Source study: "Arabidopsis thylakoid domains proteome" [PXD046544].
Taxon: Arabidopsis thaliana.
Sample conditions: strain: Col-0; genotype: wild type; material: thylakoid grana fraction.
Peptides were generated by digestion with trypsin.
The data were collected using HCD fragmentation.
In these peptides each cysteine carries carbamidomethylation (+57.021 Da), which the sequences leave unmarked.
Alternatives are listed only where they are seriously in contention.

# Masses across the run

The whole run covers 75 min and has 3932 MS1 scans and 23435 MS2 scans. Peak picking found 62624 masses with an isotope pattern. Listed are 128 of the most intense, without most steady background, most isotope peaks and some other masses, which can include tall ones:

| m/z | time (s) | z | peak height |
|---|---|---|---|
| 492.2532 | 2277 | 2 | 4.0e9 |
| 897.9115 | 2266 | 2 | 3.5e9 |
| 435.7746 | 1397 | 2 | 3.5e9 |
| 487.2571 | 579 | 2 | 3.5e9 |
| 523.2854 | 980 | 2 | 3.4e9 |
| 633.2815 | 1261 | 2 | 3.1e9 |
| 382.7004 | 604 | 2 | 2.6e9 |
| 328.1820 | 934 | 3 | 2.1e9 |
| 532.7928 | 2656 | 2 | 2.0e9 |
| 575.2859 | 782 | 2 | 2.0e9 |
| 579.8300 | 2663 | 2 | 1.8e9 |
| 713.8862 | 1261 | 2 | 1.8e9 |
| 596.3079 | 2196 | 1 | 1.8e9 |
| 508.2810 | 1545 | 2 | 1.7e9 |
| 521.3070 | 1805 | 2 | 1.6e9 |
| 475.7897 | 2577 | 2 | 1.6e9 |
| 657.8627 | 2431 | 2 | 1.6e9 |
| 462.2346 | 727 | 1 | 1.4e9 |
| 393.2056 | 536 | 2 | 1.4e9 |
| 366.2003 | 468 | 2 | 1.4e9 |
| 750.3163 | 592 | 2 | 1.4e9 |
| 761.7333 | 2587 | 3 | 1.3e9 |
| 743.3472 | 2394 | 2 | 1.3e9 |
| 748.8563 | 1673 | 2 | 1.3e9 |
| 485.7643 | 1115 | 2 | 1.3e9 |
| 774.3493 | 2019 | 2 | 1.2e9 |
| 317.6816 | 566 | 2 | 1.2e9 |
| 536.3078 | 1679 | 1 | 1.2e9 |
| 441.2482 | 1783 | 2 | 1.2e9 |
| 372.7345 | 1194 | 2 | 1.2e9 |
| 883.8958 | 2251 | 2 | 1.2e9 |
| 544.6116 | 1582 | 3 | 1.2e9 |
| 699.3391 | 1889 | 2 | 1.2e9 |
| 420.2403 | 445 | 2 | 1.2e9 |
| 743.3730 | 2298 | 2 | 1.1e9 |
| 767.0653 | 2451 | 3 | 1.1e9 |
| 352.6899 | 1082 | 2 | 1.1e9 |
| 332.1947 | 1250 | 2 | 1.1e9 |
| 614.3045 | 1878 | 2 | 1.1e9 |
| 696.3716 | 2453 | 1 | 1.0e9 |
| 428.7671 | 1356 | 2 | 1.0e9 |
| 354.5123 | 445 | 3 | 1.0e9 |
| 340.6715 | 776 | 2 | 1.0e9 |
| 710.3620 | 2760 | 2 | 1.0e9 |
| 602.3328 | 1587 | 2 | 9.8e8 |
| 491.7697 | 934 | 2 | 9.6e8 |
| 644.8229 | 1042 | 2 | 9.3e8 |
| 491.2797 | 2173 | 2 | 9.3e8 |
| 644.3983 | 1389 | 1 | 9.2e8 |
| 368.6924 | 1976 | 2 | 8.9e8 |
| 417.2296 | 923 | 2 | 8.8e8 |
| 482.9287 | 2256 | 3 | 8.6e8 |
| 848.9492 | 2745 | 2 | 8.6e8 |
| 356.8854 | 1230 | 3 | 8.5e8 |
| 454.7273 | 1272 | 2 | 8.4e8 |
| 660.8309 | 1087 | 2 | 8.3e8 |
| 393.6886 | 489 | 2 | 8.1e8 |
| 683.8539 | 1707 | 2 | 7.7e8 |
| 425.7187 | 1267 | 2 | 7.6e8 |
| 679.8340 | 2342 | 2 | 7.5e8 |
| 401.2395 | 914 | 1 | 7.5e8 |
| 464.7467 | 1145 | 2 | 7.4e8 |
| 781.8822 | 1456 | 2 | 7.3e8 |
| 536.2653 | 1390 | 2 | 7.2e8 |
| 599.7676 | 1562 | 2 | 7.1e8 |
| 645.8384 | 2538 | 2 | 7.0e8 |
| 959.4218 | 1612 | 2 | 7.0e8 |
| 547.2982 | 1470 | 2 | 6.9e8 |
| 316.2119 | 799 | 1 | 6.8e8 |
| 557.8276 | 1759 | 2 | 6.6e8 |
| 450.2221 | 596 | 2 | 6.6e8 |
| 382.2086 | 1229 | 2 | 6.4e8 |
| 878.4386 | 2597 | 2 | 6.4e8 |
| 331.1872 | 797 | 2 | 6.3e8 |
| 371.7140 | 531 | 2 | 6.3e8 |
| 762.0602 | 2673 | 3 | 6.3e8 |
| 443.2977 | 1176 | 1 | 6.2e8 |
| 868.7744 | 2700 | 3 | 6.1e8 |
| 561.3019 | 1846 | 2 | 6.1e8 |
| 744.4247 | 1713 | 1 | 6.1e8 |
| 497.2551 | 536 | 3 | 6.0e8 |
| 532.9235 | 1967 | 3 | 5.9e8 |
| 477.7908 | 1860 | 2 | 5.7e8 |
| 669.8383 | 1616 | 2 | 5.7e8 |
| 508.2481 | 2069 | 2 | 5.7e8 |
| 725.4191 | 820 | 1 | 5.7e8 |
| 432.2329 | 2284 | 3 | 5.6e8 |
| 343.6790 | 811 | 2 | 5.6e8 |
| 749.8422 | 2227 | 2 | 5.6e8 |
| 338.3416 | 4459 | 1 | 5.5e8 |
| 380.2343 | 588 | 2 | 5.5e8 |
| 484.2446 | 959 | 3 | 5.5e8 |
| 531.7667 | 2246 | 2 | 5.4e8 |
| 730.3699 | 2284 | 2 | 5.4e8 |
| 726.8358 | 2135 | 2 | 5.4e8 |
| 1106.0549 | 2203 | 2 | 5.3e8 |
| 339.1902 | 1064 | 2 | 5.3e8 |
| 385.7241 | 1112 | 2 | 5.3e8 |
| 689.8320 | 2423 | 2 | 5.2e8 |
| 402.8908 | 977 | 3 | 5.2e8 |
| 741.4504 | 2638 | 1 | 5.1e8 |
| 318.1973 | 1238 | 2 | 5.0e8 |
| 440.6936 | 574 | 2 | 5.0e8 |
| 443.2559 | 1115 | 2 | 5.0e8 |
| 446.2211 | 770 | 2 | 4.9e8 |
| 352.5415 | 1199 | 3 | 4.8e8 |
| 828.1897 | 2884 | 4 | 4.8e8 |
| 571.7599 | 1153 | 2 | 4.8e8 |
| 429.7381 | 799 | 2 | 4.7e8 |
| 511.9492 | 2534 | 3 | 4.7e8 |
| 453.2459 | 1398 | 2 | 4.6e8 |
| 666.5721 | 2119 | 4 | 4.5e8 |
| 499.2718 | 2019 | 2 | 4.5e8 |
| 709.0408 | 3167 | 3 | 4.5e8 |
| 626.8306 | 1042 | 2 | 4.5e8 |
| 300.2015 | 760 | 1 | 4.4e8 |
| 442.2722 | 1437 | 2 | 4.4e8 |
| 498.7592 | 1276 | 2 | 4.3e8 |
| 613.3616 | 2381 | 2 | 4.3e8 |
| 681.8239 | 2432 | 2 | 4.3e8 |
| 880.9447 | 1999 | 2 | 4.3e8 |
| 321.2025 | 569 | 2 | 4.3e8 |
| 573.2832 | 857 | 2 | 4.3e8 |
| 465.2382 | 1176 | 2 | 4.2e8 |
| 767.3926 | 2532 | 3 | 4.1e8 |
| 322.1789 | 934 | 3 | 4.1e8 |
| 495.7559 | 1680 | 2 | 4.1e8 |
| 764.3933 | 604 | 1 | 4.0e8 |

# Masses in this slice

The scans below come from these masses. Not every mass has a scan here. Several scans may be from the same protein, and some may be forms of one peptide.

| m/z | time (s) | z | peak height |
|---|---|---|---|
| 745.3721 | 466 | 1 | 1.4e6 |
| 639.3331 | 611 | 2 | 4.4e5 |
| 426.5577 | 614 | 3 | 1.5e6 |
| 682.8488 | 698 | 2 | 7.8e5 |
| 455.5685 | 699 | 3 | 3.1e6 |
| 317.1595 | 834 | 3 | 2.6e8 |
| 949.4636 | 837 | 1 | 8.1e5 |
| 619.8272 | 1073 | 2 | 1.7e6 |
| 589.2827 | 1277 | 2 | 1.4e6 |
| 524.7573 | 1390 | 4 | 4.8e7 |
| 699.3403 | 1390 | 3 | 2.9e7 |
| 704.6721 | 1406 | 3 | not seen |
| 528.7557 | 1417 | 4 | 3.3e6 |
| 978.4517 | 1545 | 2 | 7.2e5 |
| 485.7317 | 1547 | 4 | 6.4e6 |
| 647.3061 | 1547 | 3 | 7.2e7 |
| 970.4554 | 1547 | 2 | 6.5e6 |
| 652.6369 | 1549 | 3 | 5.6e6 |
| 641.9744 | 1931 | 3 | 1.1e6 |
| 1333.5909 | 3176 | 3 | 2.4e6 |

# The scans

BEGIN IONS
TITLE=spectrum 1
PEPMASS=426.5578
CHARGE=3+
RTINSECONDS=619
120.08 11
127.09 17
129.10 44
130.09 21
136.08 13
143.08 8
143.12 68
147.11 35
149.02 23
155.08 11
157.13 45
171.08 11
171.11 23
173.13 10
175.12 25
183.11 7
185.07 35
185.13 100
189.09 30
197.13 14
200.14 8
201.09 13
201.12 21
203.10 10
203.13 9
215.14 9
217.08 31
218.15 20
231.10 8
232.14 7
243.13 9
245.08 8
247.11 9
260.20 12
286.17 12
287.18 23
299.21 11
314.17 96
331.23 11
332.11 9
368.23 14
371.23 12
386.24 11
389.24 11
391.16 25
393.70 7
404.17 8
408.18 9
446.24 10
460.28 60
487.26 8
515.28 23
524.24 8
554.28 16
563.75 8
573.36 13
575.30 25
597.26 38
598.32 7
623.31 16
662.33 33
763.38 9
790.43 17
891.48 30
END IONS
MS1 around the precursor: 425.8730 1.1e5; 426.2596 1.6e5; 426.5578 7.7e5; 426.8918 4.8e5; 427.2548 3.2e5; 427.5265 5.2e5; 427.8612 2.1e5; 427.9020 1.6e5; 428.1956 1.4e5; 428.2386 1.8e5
Annotation: 147.11 (y1) | 218.15 (y2) | 331.23 (y3) | 460.28 (y4) | 575.30 (y5) | 662.33 (y6) | 763.38 (y7) | 200.14 (b2) | 299.21 (b3) | 386.24 (b4) | 515.28 (b5) | 129.10 (y1-H2O) | 130.09 (y1-NH3) | 201.12 (y2-NH3) | 183.11 (b2-NH3) | 368.23 (b4-H2O) | 598.32 (b6-H2O) | 314.17 (ELA internal) | 332.11 (SDE internal)
Best match: KAVSETSDELAK, near certain
Protein: Chlorophyll a-b binding protein CP26, chloroplastic (LHCB5, Q9XF89)

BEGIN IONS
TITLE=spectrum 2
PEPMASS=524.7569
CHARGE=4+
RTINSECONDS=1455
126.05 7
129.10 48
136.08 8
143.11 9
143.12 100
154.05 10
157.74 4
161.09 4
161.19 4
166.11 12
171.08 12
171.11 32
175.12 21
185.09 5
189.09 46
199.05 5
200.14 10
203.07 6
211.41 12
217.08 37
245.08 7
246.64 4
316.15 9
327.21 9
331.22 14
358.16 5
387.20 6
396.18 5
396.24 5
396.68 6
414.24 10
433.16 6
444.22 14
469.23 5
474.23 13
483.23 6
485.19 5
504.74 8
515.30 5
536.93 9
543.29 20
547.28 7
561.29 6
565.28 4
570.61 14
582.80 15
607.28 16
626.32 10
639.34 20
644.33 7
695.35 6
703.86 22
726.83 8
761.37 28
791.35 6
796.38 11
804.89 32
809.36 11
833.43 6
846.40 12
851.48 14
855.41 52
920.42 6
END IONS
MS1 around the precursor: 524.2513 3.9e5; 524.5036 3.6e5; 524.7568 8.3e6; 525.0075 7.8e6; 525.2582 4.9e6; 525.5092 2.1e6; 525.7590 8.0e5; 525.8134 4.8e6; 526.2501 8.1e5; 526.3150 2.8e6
Annotation: 175.12 (y1) | 331.22 (y2) | 166.11 (y2^2) | 483.23 (y7^2) | 547.28 (y8^2) | 582.80 (y9^2) | 639.34 (y10^2) | 703.86 (y11^2) | 761.37 (y12^2) | 804.89 (y13^2) | 536.93 (y13^3) | 855.41 (y14^2) | 570.61 (y14^3) | 171.11 (b2) | 474.23 (y7-H2O^2) | 695.35 (y11-NH3^2) | 796.38 (y13-NH3^2) | 143.12 (a2) | 161.09 (TS-CO internal) | 171.08 (TS-H2O internal) | 189.09 (TS internal) | 200.14 (AK internal) | 203.07 (SD internal) | 217.08 (SE internal) | 245.08 (DE internal) | 316.15 (VSE internal) | 358.16 (DEL internal) | 515.30 (LAKW[+15.9949] internal) | 136.08 (imm(Y))
Best match: AVSETSDELAKW[+15.9949]YGPDRR, likely or AVSETSDELAKWYGP[+15.9949]DRR, long shot
The peaks do not settle the modification site.
Protein: Chlorophyll a-b binding protein CP26, chloroplastic (LHCB5, Q9XF89), if the peptide is right

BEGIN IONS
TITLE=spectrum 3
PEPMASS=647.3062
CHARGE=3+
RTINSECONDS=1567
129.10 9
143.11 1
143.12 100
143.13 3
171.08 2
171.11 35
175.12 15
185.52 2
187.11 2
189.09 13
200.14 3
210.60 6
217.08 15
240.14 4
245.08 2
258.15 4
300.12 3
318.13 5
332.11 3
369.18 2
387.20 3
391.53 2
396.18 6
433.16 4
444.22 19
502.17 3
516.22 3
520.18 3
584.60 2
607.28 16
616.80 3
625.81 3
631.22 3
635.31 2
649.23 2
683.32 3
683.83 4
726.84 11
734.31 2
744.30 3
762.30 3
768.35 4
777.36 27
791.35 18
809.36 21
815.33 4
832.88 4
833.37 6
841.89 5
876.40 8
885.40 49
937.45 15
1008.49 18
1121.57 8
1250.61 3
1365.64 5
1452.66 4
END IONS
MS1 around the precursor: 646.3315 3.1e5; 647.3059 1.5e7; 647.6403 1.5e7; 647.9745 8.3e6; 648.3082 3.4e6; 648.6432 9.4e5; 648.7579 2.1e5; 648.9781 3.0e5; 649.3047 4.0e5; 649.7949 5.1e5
Annotation: 175.12 (y1) | 387.20 (y3) | 444.22 (y4) | 607.28 (y5) | 809.36 (y6) | 937.45 (y7) | 1008.49 (y8) | 1121.57 (y9) | 1250.61 (y10) | 625.81 (y10^2) | 1365.64 (y11) | 683.32 (y11^2) | 1452.66 (y12) | 726.84 (y12^2) | 841.89 (y14^2) | 885.40 (y15^2) | 171.11 (b2) | 258.15 (b3) | 777.36 (b14^2) | 791.35 (y6-H2O) | 396.18 (y6-H2O^2) | 616.80 (y10-H2O^2) | 832.88 (y14-H2O^2) | 833.37 (y14-NH3^2) | 876.40 (y15-H2O^2) | 240.14 (b3-H2O) | 369.18 (b4-H2O) | 768.35 (b14-H2O^2) | 143.12 (a2) | 171.08 (TS-H2O internal) | 187.11 (VS internal) | 189.09 (TS internal) | 200.14 (AK internal) | 217.08 (SE internal) | 245.08 (DE internal) | 300.12 (SET-H2O internal) | 318.13 (SET internal) | 332.11 (SDE internal) | 433.16 (ETSD internal) | 683.83 (y11^2 iso1)
Best match: AVSETSDELAKW[+15.9949]YGPDR, very likely
Protein: Chlorophyll a-b binding protein CP26, chloroplastic (LHCB5, Q9XF89)

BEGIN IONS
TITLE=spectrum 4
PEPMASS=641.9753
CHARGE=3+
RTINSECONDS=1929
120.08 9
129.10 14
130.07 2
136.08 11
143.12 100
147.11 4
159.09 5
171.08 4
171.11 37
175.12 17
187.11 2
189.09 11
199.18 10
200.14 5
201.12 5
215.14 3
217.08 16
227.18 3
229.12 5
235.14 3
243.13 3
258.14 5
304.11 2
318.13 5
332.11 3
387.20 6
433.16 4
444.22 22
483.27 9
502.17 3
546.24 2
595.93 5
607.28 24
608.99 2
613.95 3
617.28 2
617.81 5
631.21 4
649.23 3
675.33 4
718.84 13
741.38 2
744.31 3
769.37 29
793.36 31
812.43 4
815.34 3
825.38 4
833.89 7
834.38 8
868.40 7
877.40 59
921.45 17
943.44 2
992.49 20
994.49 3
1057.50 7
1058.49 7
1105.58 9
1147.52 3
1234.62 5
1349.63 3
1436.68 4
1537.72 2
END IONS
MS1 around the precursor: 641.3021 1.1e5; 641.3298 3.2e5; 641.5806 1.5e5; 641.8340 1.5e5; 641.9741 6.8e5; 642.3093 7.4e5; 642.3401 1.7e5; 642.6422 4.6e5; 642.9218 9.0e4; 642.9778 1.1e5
Against scan 3, this peptide measures about 15.99 Da lighter. The peaks in common include scan 3's b2, b3, y1, y3, y4 and y5. Shifted by that mass, divided by the ion's charge: that scan's b14^2 to 769.37, y6 to 793.36, y7 to 921.45, y8 to 992.49, y9 to 1105.58.
Annotation: 175.12 (y1) | 387.20 (y3) | 444.22 (y4) | 607.28 (y5) | 793.36 (y6) | 921.45 (y7) | 992.49 (y8) | 1105.58 (y9) | 1234.62 (y10) | 617.81 (y10^2) | 675.33 (y11^2) | 1436.68 (y12) | 718.84 (y12^2) | 833.89 (y14^2) | 877.40 (y15^2) | 171.11 (b2) | 258.14 (b3) | 1537.72 (b14) | 769.37 (b14^2) | 825.38 (y14-NH3^2) | 868.40 (y15-H2O^2) | 143.12 (a2) | 171.08 (TS-H2O internal) | 187.11 (VS internal) | 189.09 (TS internal) | 200.14 (AK internal) | 215.14 (EL-CO internal) | 217.08 (SE internal) | 243.13 (EL internal) | 304.11 (TSD internal) | 318.13 (SET internal) | 332.11 (SDE internal) | 433.16 (ETSD internal) | 136.08 (imm(Y)) | 159.09 (imm(W))
Best match: AVSETSDELAKWYGPDR, near certain
Protein: Chlorophyll a-b binding protein CP26, chloroplastic (LHCB5, Q9XF89)

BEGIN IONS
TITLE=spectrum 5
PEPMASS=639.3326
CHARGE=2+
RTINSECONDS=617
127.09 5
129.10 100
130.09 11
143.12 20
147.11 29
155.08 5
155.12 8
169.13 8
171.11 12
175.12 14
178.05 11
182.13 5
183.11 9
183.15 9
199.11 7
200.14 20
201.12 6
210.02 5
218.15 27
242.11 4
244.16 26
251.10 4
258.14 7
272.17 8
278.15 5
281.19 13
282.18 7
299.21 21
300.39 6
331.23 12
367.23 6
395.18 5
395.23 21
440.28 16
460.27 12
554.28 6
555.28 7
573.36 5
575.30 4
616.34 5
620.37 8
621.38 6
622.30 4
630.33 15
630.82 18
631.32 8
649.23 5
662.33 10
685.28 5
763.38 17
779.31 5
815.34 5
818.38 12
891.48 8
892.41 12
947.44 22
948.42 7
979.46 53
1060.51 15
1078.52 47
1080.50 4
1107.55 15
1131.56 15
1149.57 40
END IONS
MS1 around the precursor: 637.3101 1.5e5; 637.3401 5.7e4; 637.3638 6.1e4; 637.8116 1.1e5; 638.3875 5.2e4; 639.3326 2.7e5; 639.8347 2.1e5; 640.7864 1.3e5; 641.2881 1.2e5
The same neutral mass as scan 1, in a different charge state and at about the same time. Recurring here: scan 1's b3, y1, y2, y3, y4, y5, y6 and y7.
Annotation: 147.11 (y1) | 218.15 (y2) | 331.23 (y3) | 460.27 (y4) | 575.30 (y5) | 662.33 (y6) | 763.38 (y7) | 892.41 (y8) | 979.46 (y9) | 1078.52 (y10) | 1149.57 (y11) | 200.14 (b2) | 299.21 (b3) | 616.34 (b6) | 818.38 (b8) | 947.44 (b9) | 1060.51 (b10) | 1131.56 (b11) | 129.10 (y1-H2O) | 130.09 (y1-NH3) | 201.12 (y2-NH3) | 182.13 (b2-H2O) | 183.11 (b2-NH3) | 281.19 (b3-H2O) | 282.18 (b3-NH3) | 630.33 (precursor-H2O^2) | 630.82 (precursor-NH3^2) | 143.12 (AV-CO internal) | 171.11 (AV internal) | 258.14 (AVS internal)
Best match: KAVSETSDELAK, near certain
Protein: Chlorophyll a-b binding protein CP26, chloroplastic (LHCB5, Q9XF89)

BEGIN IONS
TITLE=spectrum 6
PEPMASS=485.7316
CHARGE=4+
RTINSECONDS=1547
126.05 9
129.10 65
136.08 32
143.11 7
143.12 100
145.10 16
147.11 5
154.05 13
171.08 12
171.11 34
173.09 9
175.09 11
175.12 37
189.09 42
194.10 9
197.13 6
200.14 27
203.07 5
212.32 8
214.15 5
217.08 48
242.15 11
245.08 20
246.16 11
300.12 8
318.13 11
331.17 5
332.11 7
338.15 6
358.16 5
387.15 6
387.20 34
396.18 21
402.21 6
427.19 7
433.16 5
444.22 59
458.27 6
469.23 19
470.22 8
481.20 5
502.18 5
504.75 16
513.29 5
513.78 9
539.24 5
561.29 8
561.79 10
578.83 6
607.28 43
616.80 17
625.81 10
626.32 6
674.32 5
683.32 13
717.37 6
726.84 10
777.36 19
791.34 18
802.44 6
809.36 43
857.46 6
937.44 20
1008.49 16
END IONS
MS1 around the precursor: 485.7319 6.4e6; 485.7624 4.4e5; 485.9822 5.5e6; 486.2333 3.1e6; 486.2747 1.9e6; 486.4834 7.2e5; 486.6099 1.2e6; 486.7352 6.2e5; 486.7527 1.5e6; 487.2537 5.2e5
The same neutral mass as scan 3, in a different charge state and at about the same time. Recurring here: that scan's y4, y5, y6, y7, y8, y10^2, y11^2 and y12^2.
Annotation: 175.12 (y1) | 387.20 (y3) | 194.10 (y3^2) | 444.22 (y4) | 607.28 (y5) | 809.36 (y6) | 937.44 (y7) | 469.23 (y7^2) | 1008.49 (y8) | 504.75 (y8^2) | 561.29 (y9^2) | 625.81 (y10^2) | 683.32 (y11^2) | 726.84 (y12^2) | 171.11 (b2) | 777.36 (b14^2) | 427.19 (y4-NH3) | 791.34 (y6-H2O) | 396.18 (y6-H2O^2) | 616.80 (y10-H2O^2) | 674.32 (y11-H2O^2) | 470.22 (b5-H2O) | 143.12 (a2) | 171.08 (TS-H2O internal) | 189.09 (TS internal) | 200.14 (AK internal) | 203.07 (SD internal) | 217.08 (SE internal) | 245.08 (DE internal) | 300.12 (SET-H2O internal) | 318.13 (SET internal) | 332.11 (SDE internal) | 358.16 (DEL internal) | 402.21 (AKW[+15.9949] internal) | 433.16 (ETSD internal) | 136.08 (imm(Y)) | 561.79 (y9^2 iso1)
Best match: AVSETSDELAKW[+15.9949]YGPDR, very likely
Protein: Chlorophyll a-b binding protein CP26, chloroplastic (LHCB5, Q9XF89)

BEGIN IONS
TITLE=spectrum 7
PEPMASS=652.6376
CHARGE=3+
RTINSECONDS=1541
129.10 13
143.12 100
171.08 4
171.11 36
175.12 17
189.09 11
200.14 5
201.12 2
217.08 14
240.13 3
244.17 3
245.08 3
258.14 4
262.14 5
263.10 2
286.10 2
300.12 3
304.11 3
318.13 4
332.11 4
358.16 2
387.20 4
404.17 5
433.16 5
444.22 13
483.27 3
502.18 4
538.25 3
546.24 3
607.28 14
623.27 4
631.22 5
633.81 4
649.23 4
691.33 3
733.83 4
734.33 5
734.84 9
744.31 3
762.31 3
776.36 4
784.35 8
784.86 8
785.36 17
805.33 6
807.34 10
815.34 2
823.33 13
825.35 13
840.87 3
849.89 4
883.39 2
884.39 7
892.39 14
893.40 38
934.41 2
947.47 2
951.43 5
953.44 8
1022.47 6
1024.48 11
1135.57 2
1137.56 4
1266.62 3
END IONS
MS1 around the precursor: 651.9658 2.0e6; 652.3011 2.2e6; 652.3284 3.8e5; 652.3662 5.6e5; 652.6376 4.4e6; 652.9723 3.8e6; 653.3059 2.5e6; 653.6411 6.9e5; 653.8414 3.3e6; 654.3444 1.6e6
Compared with scan 4, this peptide measures about 31.99 Da heavier. Recurring here: that scan's b2, b3, y1, y3, y4 and y5. Shifted by that mass, divided by the ion's charge: scan 4's b14^2 to 785.36, y6 to 825.35, y7 to 953.44, y8 to 1024.48, y9 to 1137.56.
Annotation: 175.12 (y1) | 387.20 (y3) | 444.22 (y4) | 607.28 (y5) | 825.35 (y6) | 953.44 (y7) | 1024.48 (y8) | 1137.56 (y9) | 1266.62 (y10) | 633.81 (y10^2) | 734.84 (y12^2) | 849.89 (y14^2) | 893.40 (y15^2) | 171.11 (b2) | 258.14 (b3) | 785.36 (b14^2) | 807.34 (y6-H2O) | 404.17 (y6-H2O^2) | 840.87 (y14-H2O^2) | 884.39 (y15-H2O^2) | 934.41 (y16-NH3^2) | 240.13 (b3-H2O) | 776.36 (b14-H2O^2) | 143.12 (a2) | 171.08 (TS-H2O internal) | 189.09 (TS internal) | 200.14 (AK internal) | 217.08 (SE internal) | 245.08 (DE internal) | 286.10 (TSD-H2O internal) | 300.12 (SET-H2O internal) | 304.11 (TSD internal) | 318.13 (SET internal) | 332.11 (SDE internal) | 358.16 (DEL internal) | 433.16 (ETSD internal)
Best match: AVSETSDELAKW[+31.9898]YGPDR, very likely
Protein: Chlorophyll a-b binding protein CP26, chloroplastic (LHCB5, Q9XF89)

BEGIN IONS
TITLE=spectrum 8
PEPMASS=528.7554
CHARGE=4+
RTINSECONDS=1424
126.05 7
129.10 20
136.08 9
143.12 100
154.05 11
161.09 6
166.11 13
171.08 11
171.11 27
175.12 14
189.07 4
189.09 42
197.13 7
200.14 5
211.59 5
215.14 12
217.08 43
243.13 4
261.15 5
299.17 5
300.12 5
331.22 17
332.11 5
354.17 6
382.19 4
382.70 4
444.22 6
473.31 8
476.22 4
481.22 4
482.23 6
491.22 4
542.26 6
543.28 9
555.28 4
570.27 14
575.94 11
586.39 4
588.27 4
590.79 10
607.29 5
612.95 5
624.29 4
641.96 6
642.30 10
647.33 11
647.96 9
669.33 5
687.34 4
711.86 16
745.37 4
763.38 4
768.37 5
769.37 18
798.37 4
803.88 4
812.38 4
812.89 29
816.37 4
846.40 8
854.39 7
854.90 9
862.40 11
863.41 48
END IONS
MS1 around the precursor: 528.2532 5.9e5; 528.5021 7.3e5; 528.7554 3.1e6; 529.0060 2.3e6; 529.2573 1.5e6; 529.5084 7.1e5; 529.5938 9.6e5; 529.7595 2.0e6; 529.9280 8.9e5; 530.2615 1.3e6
Relative to scan 7, the neutral mass is about 156.10 Da heavier. Recurring here: that scan's b2 and y1. Moved by the same mass, divided by the ion's charge: that scan's y5 to 763.38 (y6 here), y10^2 to 711.86 (y11^2 here), y12^2 to 812.89 (y13^2 here).
Annotation: 175.12 (y1) | 331.22 (y2) | 166.11 (y2^2) | 763.38 (y6) | 382.19 (y6^2) | 491.22 (y7^2) | 555.28 (y8^2) | 590.79 (y9^2) | 647.33 (y10^2) | 711.86 (y11^2) | 769.37 (y12^2) | 812.89 (y13^2) | 542.26 (y13^3) | 863.41 (y14^2) | 575.94 (y14^3) | 647.96 (y16^3) | 171.11 (b2) | 745.37 (y6-H2O) | 482.23 (y7-H2O^2) | 803.88 (y13-H2O^2) | 854.90 (y14-NH3^2) | 143.12 (a2) | 161.09 (TS-CO internal) | 171.08 (TS-H2O internal) | 189.09 (TS internal) | 200.14 (AK internal) | 215.14 (EL-CO internal) | 217.08 (SE internal) | 243.13 (EL internal) | 332.11 (SDE internal) | 136.08 (imm(Y))
Best match: AVSETSDELAKW[+31.9898]YGPDRR, very likely
Protein: Chlorophyll a-b binding protein CP26, chloroplastic (LHCB5, Q9XF89)

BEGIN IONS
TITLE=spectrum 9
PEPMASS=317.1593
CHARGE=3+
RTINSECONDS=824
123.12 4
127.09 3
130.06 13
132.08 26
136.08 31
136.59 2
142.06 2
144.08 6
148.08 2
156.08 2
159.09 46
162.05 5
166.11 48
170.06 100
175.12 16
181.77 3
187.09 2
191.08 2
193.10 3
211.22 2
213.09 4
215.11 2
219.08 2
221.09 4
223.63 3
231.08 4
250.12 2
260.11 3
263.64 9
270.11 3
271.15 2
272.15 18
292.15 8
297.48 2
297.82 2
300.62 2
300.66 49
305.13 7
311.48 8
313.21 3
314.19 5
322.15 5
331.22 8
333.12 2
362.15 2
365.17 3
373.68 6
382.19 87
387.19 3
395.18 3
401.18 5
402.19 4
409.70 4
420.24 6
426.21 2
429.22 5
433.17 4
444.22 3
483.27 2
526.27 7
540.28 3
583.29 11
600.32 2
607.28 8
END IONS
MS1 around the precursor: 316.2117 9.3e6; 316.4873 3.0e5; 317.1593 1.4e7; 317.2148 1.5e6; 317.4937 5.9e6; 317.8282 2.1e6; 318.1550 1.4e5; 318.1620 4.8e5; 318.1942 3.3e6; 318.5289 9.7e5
Relative to scan 8, the neutral mass is about 1162.54 Da lighter. Recurring here: that scan's y1, y2, y2^2 and y6^2.
Annotation: 175.12 (y1) | 331.22 (y2) | 166.11 (y2^2) | 223.63 (y3^2) | 272.15 (y4^2) | 181.77 (y4^3) | 600.32 (y5) | 300.66 (y5^2) | 382.19 (y6^2) | 313.21 (y2-H2O) | 314.19 (y2-NH3) | 429.22 (y3-NH3) | 215.11 (y3-NH3^2) | 526.27 (y4-NH3) | 263.64 (y4-NH3^2) | 583.29 (y5-NH3) | 292.15 (y5-NH3^2) | 373.68 (y6-NH3^2) | 322.15 (a2) | 311.48 (precursor-NH3^3) | 193.10 (YG-CO internal) | 213.09 (PD internal) | 221.09 (YG internal) | 270.11 (GPD internal) | 426.21 (GPDR internal) | 433.17 (YGPD internal) | 136.08 (imm(Y)) | 159.09 (imm(W))
Best match: WYGPDRR, near certain
Protein: Chlorophyll a-b binding protein CP26, chloroplastic (LHCB5, Q9XF89)

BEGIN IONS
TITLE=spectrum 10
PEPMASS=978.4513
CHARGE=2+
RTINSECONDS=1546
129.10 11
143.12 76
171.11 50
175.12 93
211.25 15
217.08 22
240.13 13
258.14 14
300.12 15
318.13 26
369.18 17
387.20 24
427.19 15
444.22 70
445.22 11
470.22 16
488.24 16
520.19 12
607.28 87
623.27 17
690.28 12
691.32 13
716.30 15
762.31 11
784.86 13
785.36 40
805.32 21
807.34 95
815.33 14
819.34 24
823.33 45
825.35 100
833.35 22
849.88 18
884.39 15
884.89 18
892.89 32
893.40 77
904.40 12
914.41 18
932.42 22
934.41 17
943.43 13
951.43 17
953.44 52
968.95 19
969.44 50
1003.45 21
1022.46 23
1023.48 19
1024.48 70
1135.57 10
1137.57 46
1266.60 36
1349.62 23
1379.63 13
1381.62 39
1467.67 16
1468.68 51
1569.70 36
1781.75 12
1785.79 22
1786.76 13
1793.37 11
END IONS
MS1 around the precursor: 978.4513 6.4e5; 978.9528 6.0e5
Same neutral mass as scan 7, at another charge and at about the same time. The peaks in common include that scan's y5, y6, y7, y8, y9, y10, y14^2 and y15^2.
Annotation: 175.12 (y1) | 444.22 (y4) | 607.28 (y5) | 825.35 (y6) | 953.44 (y7) | 1024.48 (y8) | 1137.57 (y9) | 1266.60 (y10) | 1381.62 (y11) | 691.32 (y11^2) | 1468.68 (y12) | 849.88 (y14^2) | 1785.79 (y15) | 893.40 (y15^2) | 171.11 (b2) | 258.14 (b3) | 488.24 (b5) | 690.28 (b7) | 819.34 (b8) | 932.42 (b9) | 1003.45 (b10) | 1349.62 (b12) | 1569.70 (b14) | 785.36 (b14^2) | 427.19 (y4-NH3) | 807.34 (y6-H2O) | 884.39 (y15-H2O^2) | 884.89 (y15-NH3^2) | 934.41 (y16-NH3^2) | 240.13 (b3-H2O) | 369.18 (b4-H2O) | 470.22 (b5-H2O) | 914.41 (b9-H2O) | 143.12 (a2) | 969.44 (precursor-H2O^2) | 217.08 (SE internal) | 300.12 (SET-H2O internal) | 318.13 (SET internal)
Best match: AVSETSDELAKW[+31.9898]YGPDR, very likely
Protein: Chlorophyll a-b binding protein CP26, chloroplastic (LHCB5, Q9XF89)

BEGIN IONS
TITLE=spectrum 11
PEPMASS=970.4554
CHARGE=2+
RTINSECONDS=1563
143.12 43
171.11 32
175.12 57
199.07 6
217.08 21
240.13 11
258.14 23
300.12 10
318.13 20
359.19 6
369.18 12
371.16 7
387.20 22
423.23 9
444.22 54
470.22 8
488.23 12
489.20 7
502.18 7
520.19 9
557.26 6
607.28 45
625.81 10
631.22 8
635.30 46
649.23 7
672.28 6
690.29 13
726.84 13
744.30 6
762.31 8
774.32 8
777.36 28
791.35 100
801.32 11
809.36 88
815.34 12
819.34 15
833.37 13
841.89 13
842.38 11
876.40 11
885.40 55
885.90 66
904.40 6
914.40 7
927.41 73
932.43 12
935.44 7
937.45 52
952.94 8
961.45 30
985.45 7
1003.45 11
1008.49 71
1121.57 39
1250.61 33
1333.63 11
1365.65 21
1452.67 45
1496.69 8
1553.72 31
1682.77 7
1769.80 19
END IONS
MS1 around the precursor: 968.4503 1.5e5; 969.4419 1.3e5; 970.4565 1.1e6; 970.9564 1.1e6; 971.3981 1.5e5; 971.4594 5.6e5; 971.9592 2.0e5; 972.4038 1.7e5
Same neutral mass as scan 3, at another charge and at about the same time. The peaks in common include scan 3's y9, y10, y10^2, y11, y12, y12^2, y14^2 and y15^2.
Annotation: 175.12 (y1) | 387.20 (y3) | 444.22 (y4) | 607.28 (y5) | 809.36 (y6) | 937.45 (y7) | 1008.49 (y8) | 1121.57 (y9) | 1250.61 (y10) | 625.81 (y10^2) | 1365.65 (y11) | 1452.67 (y12) | 726.84 (y12^2) | 1682.77 (y14) | 841.89 (y14^2) | 1769.80 (y15) | 885.40 (y15^2) | 171.11 (b2) | 258.14 (b3) | 488.23 (b5) | 690.29 (b7) | 819.34 (b8) | 932.43 (b9) | 1003.45 (b10) | 1333.63 (b12) | 1496.69 (b13) | 1553.72 (b14) | 777.36 (b14^2) | 791.35 (y6-H2O) | 833.37 (y14-NH3^2) | 876.40 (y15-H2O^2) | 240.13 (b3-H2O) | 369.18 (b4-H2O) | 470.22 (b5-H2O) | 557.26 (b6-H2O) | 672.28 (b7-H2O) | 801.32 (b8-H2O) | 914.40 (b9-H2O) | 985.45 (b10-H2O) | 143.12 (a2) | 961.45 (precursor-H2O^2) | 199.07 (SE-H2O internal) | 217.08 (SE internal) | 300.12 (SET-H2O internal) | 318.13 (SET internal) | 885.90 (y15^2 iso1)
Best match: AVSETSDELAKW[+15.9949]YGPDR, very likely
Protein: Chlorophyll a-b binding protein CP26, chloroplastic (LHCB5, Q9XF89)

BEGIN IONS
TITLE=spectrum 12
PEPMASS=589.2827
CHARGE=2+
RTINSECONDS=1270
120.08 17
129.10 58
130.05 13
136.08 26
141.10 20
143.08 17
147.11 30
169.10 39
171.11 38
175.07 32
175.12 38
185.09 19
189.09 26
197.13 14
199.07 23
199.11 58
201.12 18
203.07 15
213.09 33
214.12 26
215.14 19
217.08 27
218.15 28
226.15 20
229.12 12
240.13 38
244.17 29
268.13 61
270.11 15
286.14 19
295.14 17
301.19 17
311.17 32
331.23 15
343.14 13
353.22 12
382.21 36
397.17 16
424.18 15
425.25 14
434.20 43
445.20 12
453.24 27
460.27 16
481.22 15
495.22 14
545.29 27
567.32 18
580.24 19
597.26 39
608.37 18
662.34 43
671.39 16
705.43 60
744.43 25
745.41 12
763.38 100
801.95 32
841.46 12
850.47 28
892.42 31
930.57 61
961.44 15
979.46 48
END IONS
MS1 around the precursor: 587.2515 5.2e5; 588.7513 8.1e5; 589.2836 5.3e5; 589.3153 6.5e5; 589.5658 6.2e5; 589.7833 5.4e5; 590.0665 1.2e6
Relative to scan 5, the neutral mass is about 100.10 Da lighter. The peaks in common include that scan's y1, y2, y3, y4, y6, y7, y8 and y9. Shifted by that mass: that scan's b3 to 199.11 (b2 here).
Annotation: 147.11 (y1) | 218.15 (y2) | 331.23 (y3) | 460.27 (y4) | 662.34 (y6) | 763.38 (y7) | 892.42 (y8) | 979.46 (y9) | 199.11 (b2) | 286.14 (b3) | 129.10 (y1-H2O) | 201.12 (y2-NH3) | 961.44 (y9-H2O) | 481.22 (y9-H2O^2) | 268.13 (b3-H2O) | 397.17 (b4-H2O) | 171.11 (a2)
Best match: [+27.9949]-AVSETSDELAK, very likely
Protein: Chlorophyll a-b binding protein CP26, chloroplastic (LHCB5, Q9XF89)

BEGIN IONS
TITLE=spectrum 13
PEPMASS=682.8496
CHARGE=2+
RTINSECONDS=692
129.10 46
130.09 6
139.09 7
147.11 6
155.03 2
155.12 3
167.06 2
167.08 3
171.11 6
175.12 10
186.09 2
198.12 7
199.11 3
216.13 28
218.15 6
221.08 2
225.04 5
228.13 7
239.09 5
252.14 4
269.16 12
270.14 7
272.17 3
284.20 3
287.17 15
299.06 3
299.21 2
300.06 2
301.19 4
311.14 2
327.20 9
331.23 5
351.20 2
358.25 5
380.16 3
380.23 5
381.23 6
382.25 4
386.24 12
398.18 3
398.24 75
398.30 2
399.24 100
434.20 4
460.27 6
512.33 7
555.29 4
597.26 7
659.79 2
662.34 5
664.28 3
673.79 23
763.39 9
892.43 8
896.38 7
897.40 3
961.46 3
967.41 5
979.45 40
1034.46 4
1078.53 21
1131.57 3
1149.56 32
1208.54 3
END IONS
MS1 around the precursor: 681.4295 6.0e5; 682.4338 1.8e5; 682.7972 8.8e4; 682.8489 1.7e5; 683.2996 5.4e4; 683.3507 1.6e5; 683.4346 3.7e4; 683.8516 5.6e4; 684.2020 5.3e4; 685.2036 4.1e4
Relative to scan 1, the neutral mass is about 87.03 Da heavier. The peaks in common include scan 1's y1, y2, y3, y4, y6 and y7. Moved by the same mass: scan 1's b2 to 287.17 (b3 here), b3 to 386.24 (b4 here).
Annotation: 147.11 (y1) | 218.15 (y2) | 331.23 (y3) | 460.27 (y4) | 662.34 (y6) | 763.39 (y7) | 892.43 (y8) | 979.45 (y9) | 1078.53 (y10) | 1149.56 (y11) | 216.13 (b2) | 287.17 (b3) | 386.24 (b4) | 1034.46 (b10) | 129.10 (y1-H2O) | 130.09 (y1-NH3) | 198.12 (b2-H2O) | 199.11 (b2-NH3) | 269.16 (b3-H2O) | 270.14 (b3-NH3) | 358.25 (a4) | 299.21 (KAV internal)
Best match: SKAVSETSDELAK, near certain
Protein: Chlorophyll a-b binding protein CP26, chloroplastic (LHCB5, Q9XF89)

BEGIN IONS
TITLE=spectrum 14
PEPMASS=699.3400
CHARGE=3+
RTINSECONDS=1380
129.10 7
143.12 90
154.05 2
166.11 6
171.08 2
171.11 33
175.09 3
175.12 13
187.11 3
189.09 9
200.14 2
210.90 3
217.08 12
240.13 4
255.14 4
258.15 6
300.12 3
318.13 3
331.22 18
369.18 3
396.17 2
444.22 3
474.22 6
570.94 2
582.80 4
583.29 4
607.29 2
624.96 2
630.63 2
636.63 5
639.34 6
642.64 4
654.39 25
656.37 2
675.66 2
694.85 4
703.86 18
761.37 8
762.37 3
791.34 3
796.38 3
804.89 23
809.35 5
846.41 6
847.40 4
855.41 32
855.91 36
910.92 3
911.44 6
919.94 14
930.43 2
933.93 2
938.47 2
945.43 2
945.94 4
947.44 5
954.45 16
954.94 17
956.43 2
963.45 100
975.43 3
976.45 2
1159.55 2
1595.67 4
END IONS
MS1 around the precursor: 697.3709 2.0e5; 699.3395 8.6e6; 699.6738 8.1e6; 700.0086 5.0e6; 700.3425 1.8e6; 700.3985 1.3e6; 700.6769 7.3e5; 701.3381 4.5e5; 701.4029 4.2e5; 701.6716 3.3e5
Relative to scan 6, the neutral mass is about 156.10 Da heavier. Recurring here: that scan's b2 and y1. Shifted by that mass, divided by the ion's charge: scan 6's y8^2 to 582.80 (y9^2 here), y9^2 to 639.34 (y10^2 here), y10^2 to 703.86 (y11^2 here), y11^2 to 761.37 (y12^2 here), y12^2 to 804.89 (y13^2 here).
Annotation: 175.12 (y1) | 331.22 (y2) | 166.11 (y2^2) | 582.80 (y9^2) | 639.34 (y10^2) | 703.86 (y11^2) | 761.37 (y12^2) | 804.89 (y13^2) | 855.41 (y14^2) | 919.94 (y15^2) | 963.45 (y16^2) | 642.64 (y16^3) | 675.66 (y17^3) | 171.11 (b2) | 258.15 (b3) | 583.29 (y5-NH3) | 947.44 (y7-H2O) | 474.22 (y7-H2O^2) | 694.85 (y11-H2O^2) | 796.38 (y13-NH3^2) | 846.41 (y14-H2O^2) | 910.92 (y15-H2O^2) | 954.45 (y16-H2O^2) | 954.94 (y16-NH3^2) | 240.13 (b3-H2O) | 369.18 (b4-H2O) | 143.12 (a2) | 171.08 (TS-H2O internal) | 187.11 (VS internal) | 189.09 (TS internal) | 200.14 (AK internal) | 217.08 (SE internal) | 300.12 (SET-H2O internal) | 318.13 (SET internal) | 855.91 (y14^2 iso1)
Best match: AVSETSDELAKW[+15.9949]YGPDRR, likely
Protein: Chlorophyll a-b binding protein CP26, chloroplastic (LHCB5, Q9XF89), if the peptide is right

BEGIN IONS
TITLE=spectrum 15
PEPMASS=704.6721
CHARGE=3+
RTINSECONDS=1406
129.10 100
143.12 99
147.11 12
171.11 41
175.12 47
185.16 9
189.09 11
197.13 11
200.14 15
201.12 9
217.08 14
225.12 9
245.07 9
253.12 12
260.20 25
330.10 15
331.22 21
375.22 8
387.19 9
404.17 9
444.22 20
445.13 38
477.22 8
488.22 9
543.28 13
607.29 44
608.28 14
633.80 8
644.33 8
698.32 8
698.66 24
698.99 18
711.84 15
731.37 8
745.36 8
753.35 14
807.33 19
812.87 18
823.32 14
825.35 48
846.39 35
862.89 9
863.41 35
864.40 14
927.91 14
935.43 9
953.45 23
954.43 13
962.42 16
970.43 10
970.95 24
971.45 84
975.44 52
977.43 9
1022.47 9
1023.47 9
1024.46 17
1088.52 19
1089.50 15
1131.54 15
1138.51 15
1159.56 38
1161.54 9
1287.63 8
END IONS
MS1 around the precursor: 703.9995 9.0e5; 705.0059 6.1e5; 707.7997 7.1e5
Annotation: 175.12 (y1) | 331.22 (y2) | 863.41 (y14^2) | 971.45 (y16^2) | 171.11 (b2) | 143.12 (a2) | 698.66 (precursor-H2O^3) | 698.99 (precursor-NH3^3)
Best match: AVSETSDELAKW[+31.9898]YGPDRR, long shot
Protein: Chlorophyll a-b binding protein CP26, chloroplastic (LHCB5, Q9XF89), if the peptide is right

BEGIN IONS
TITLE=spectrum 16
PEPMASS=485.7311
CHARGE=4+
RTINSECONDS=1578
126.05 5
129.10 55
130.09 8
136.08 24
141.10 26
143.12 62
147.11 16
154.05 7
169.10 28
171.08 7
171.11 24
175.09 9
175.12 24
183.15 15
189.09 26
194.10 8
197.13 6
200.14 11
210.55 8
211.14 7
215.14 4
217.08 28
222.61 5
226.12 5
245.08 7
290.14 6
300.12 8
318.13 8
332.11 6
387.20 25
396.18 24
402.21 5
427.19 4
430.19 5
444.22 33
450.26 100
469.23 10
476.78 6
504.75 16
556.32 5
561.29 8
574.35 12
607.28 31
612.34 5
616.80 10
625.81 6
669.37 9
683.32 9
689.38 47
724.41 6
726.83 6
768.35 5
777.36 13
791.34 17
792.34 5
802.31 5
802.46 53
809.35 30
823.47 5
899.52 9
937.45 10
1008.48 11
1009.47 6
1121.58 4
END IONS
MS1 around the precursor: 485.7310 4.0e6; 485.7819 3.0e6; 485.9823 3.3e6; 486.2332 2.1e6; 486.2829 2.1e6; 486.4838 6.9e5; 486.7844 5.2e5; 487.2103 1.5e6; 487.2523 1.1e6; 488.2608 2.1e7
The same neutral mass as scan 11, in a different charge state and at about the same time. Recurring here: scan 11's y4, y5, y6, y7, y8, y9, y10^2 and y12^2.
Annotation: 175.12 (y1) | 290.14 (y2) | 387.20 (y3) | 194.10 (y3^2) | 444.22 (y4) | 222.61 (y4^2) | 607.28 (y5) | 809.35 (y6) | 937.45 (y7) | 469.23 (y7^2) | 1008.48 (y8) | 504.75 (y8^2) | 1121.58 (y9) | 561.29 (y9^2) | 625.81 (y10^2) | 683.32 (y11^2) | 726.83 (y12^2) | 171.11 (b2) | 777.36 (b14^2) | 427.19 (y4-NH3) | 791.34 (y6-H2O) | 792.34 (y6-NH3) | 396.18 (y6-H2O^2) | 616.80 (y10-H2O^2) | 768.35 (b14-H2O^2) | 143.12 (a2) | 171.08 (TS-H2O internal) | 189.09 (TS internal) | 200.14 (AK internal) | 217.08 (SE internal) | 245.08 (DE internal) | 300.12 (SET-H2O internal) | 318.13 (SET internal) | 332.11 (SDE internal) | 136.08 (imm(Y))
Best match: AVSETSDELAKW[+15.9949]YGPDR, very likely
Protein: Chlorophyll a-b binding protein CP26, chloroplastic (LHCB5, Q9XF89)

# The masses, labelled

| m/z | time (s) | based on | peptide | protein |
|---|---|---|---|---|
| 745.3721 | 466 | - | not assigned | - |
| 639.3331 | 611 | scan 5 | KAVSETSDELAK | LHCB5 |
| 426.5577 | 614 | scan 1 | KAVSETSDELAK | LHCB5 |
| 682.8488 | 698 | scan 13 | SKAVSETSDELAK | LHCB5 |
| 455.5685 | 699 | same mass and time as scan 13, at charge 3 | SKAVSETSDELAK | LHCB5 |
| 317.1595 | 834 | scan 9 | WYGPDRR | LHCB5 |
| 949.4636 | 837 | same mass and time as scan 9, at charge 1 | WYGPDRR | LHCB5 |
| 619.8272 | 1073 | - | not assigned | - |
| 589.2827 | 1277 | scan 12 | [+27.9949]-AVSETSDELAK | LHCB5 |
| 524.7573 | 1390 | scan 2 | AVSETSDELAKW[+15.9949]YGPDRR (uncertain) | LHCB5, if the peptide is right |
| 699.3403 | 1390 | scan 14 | AVSETSDELAKW[+15.9949]YGPDRR (uncertain) | LHCB5, if the peptide is right |
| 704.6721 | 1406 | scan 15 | AVSETSDELAKW[+31.9898]YGPDRR (only a guess) | LHCB5, if the peptide is right |
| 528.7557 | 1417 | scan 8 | AVSETSDELAKW[+31.9898]YGPDRR | LHCB5 |
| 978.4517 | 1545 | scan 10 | AVSETSDELAKW[+31.9898]YGPDR | LHCB5 |
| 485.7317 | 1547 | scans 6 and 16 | AVSETSDELAKW[+15.9949]YGPDR | LHCB5 |
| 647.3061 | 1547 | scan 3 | AVSETSDELAKW[+15.9949]YGPDR | LHCB5 |
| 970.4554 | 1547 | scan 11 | AVSETSDELAKW[+15.9949]YGPDR | LHCB5 |
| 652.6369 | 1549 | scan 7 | AVSETSDELAKW[+31.9898]YGPDR | LHCB5 |
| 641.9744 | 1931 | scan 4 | AVSETSDELAKWYGPDR | LHCB5 |
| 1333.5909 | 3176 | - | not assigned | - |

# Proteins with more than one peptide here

- Scans 1, 3, 4, 5, 6, 7, 8, 9, 10, 11, 12, 13 and 16: 6 peptides of Chlorophyll a-b binding protein CP26, chloroplastic (LHCB5, Q9XF89). These scans cover residues 49-68 of its 280 residues. Scans 2, 14 and 15 may belong here too.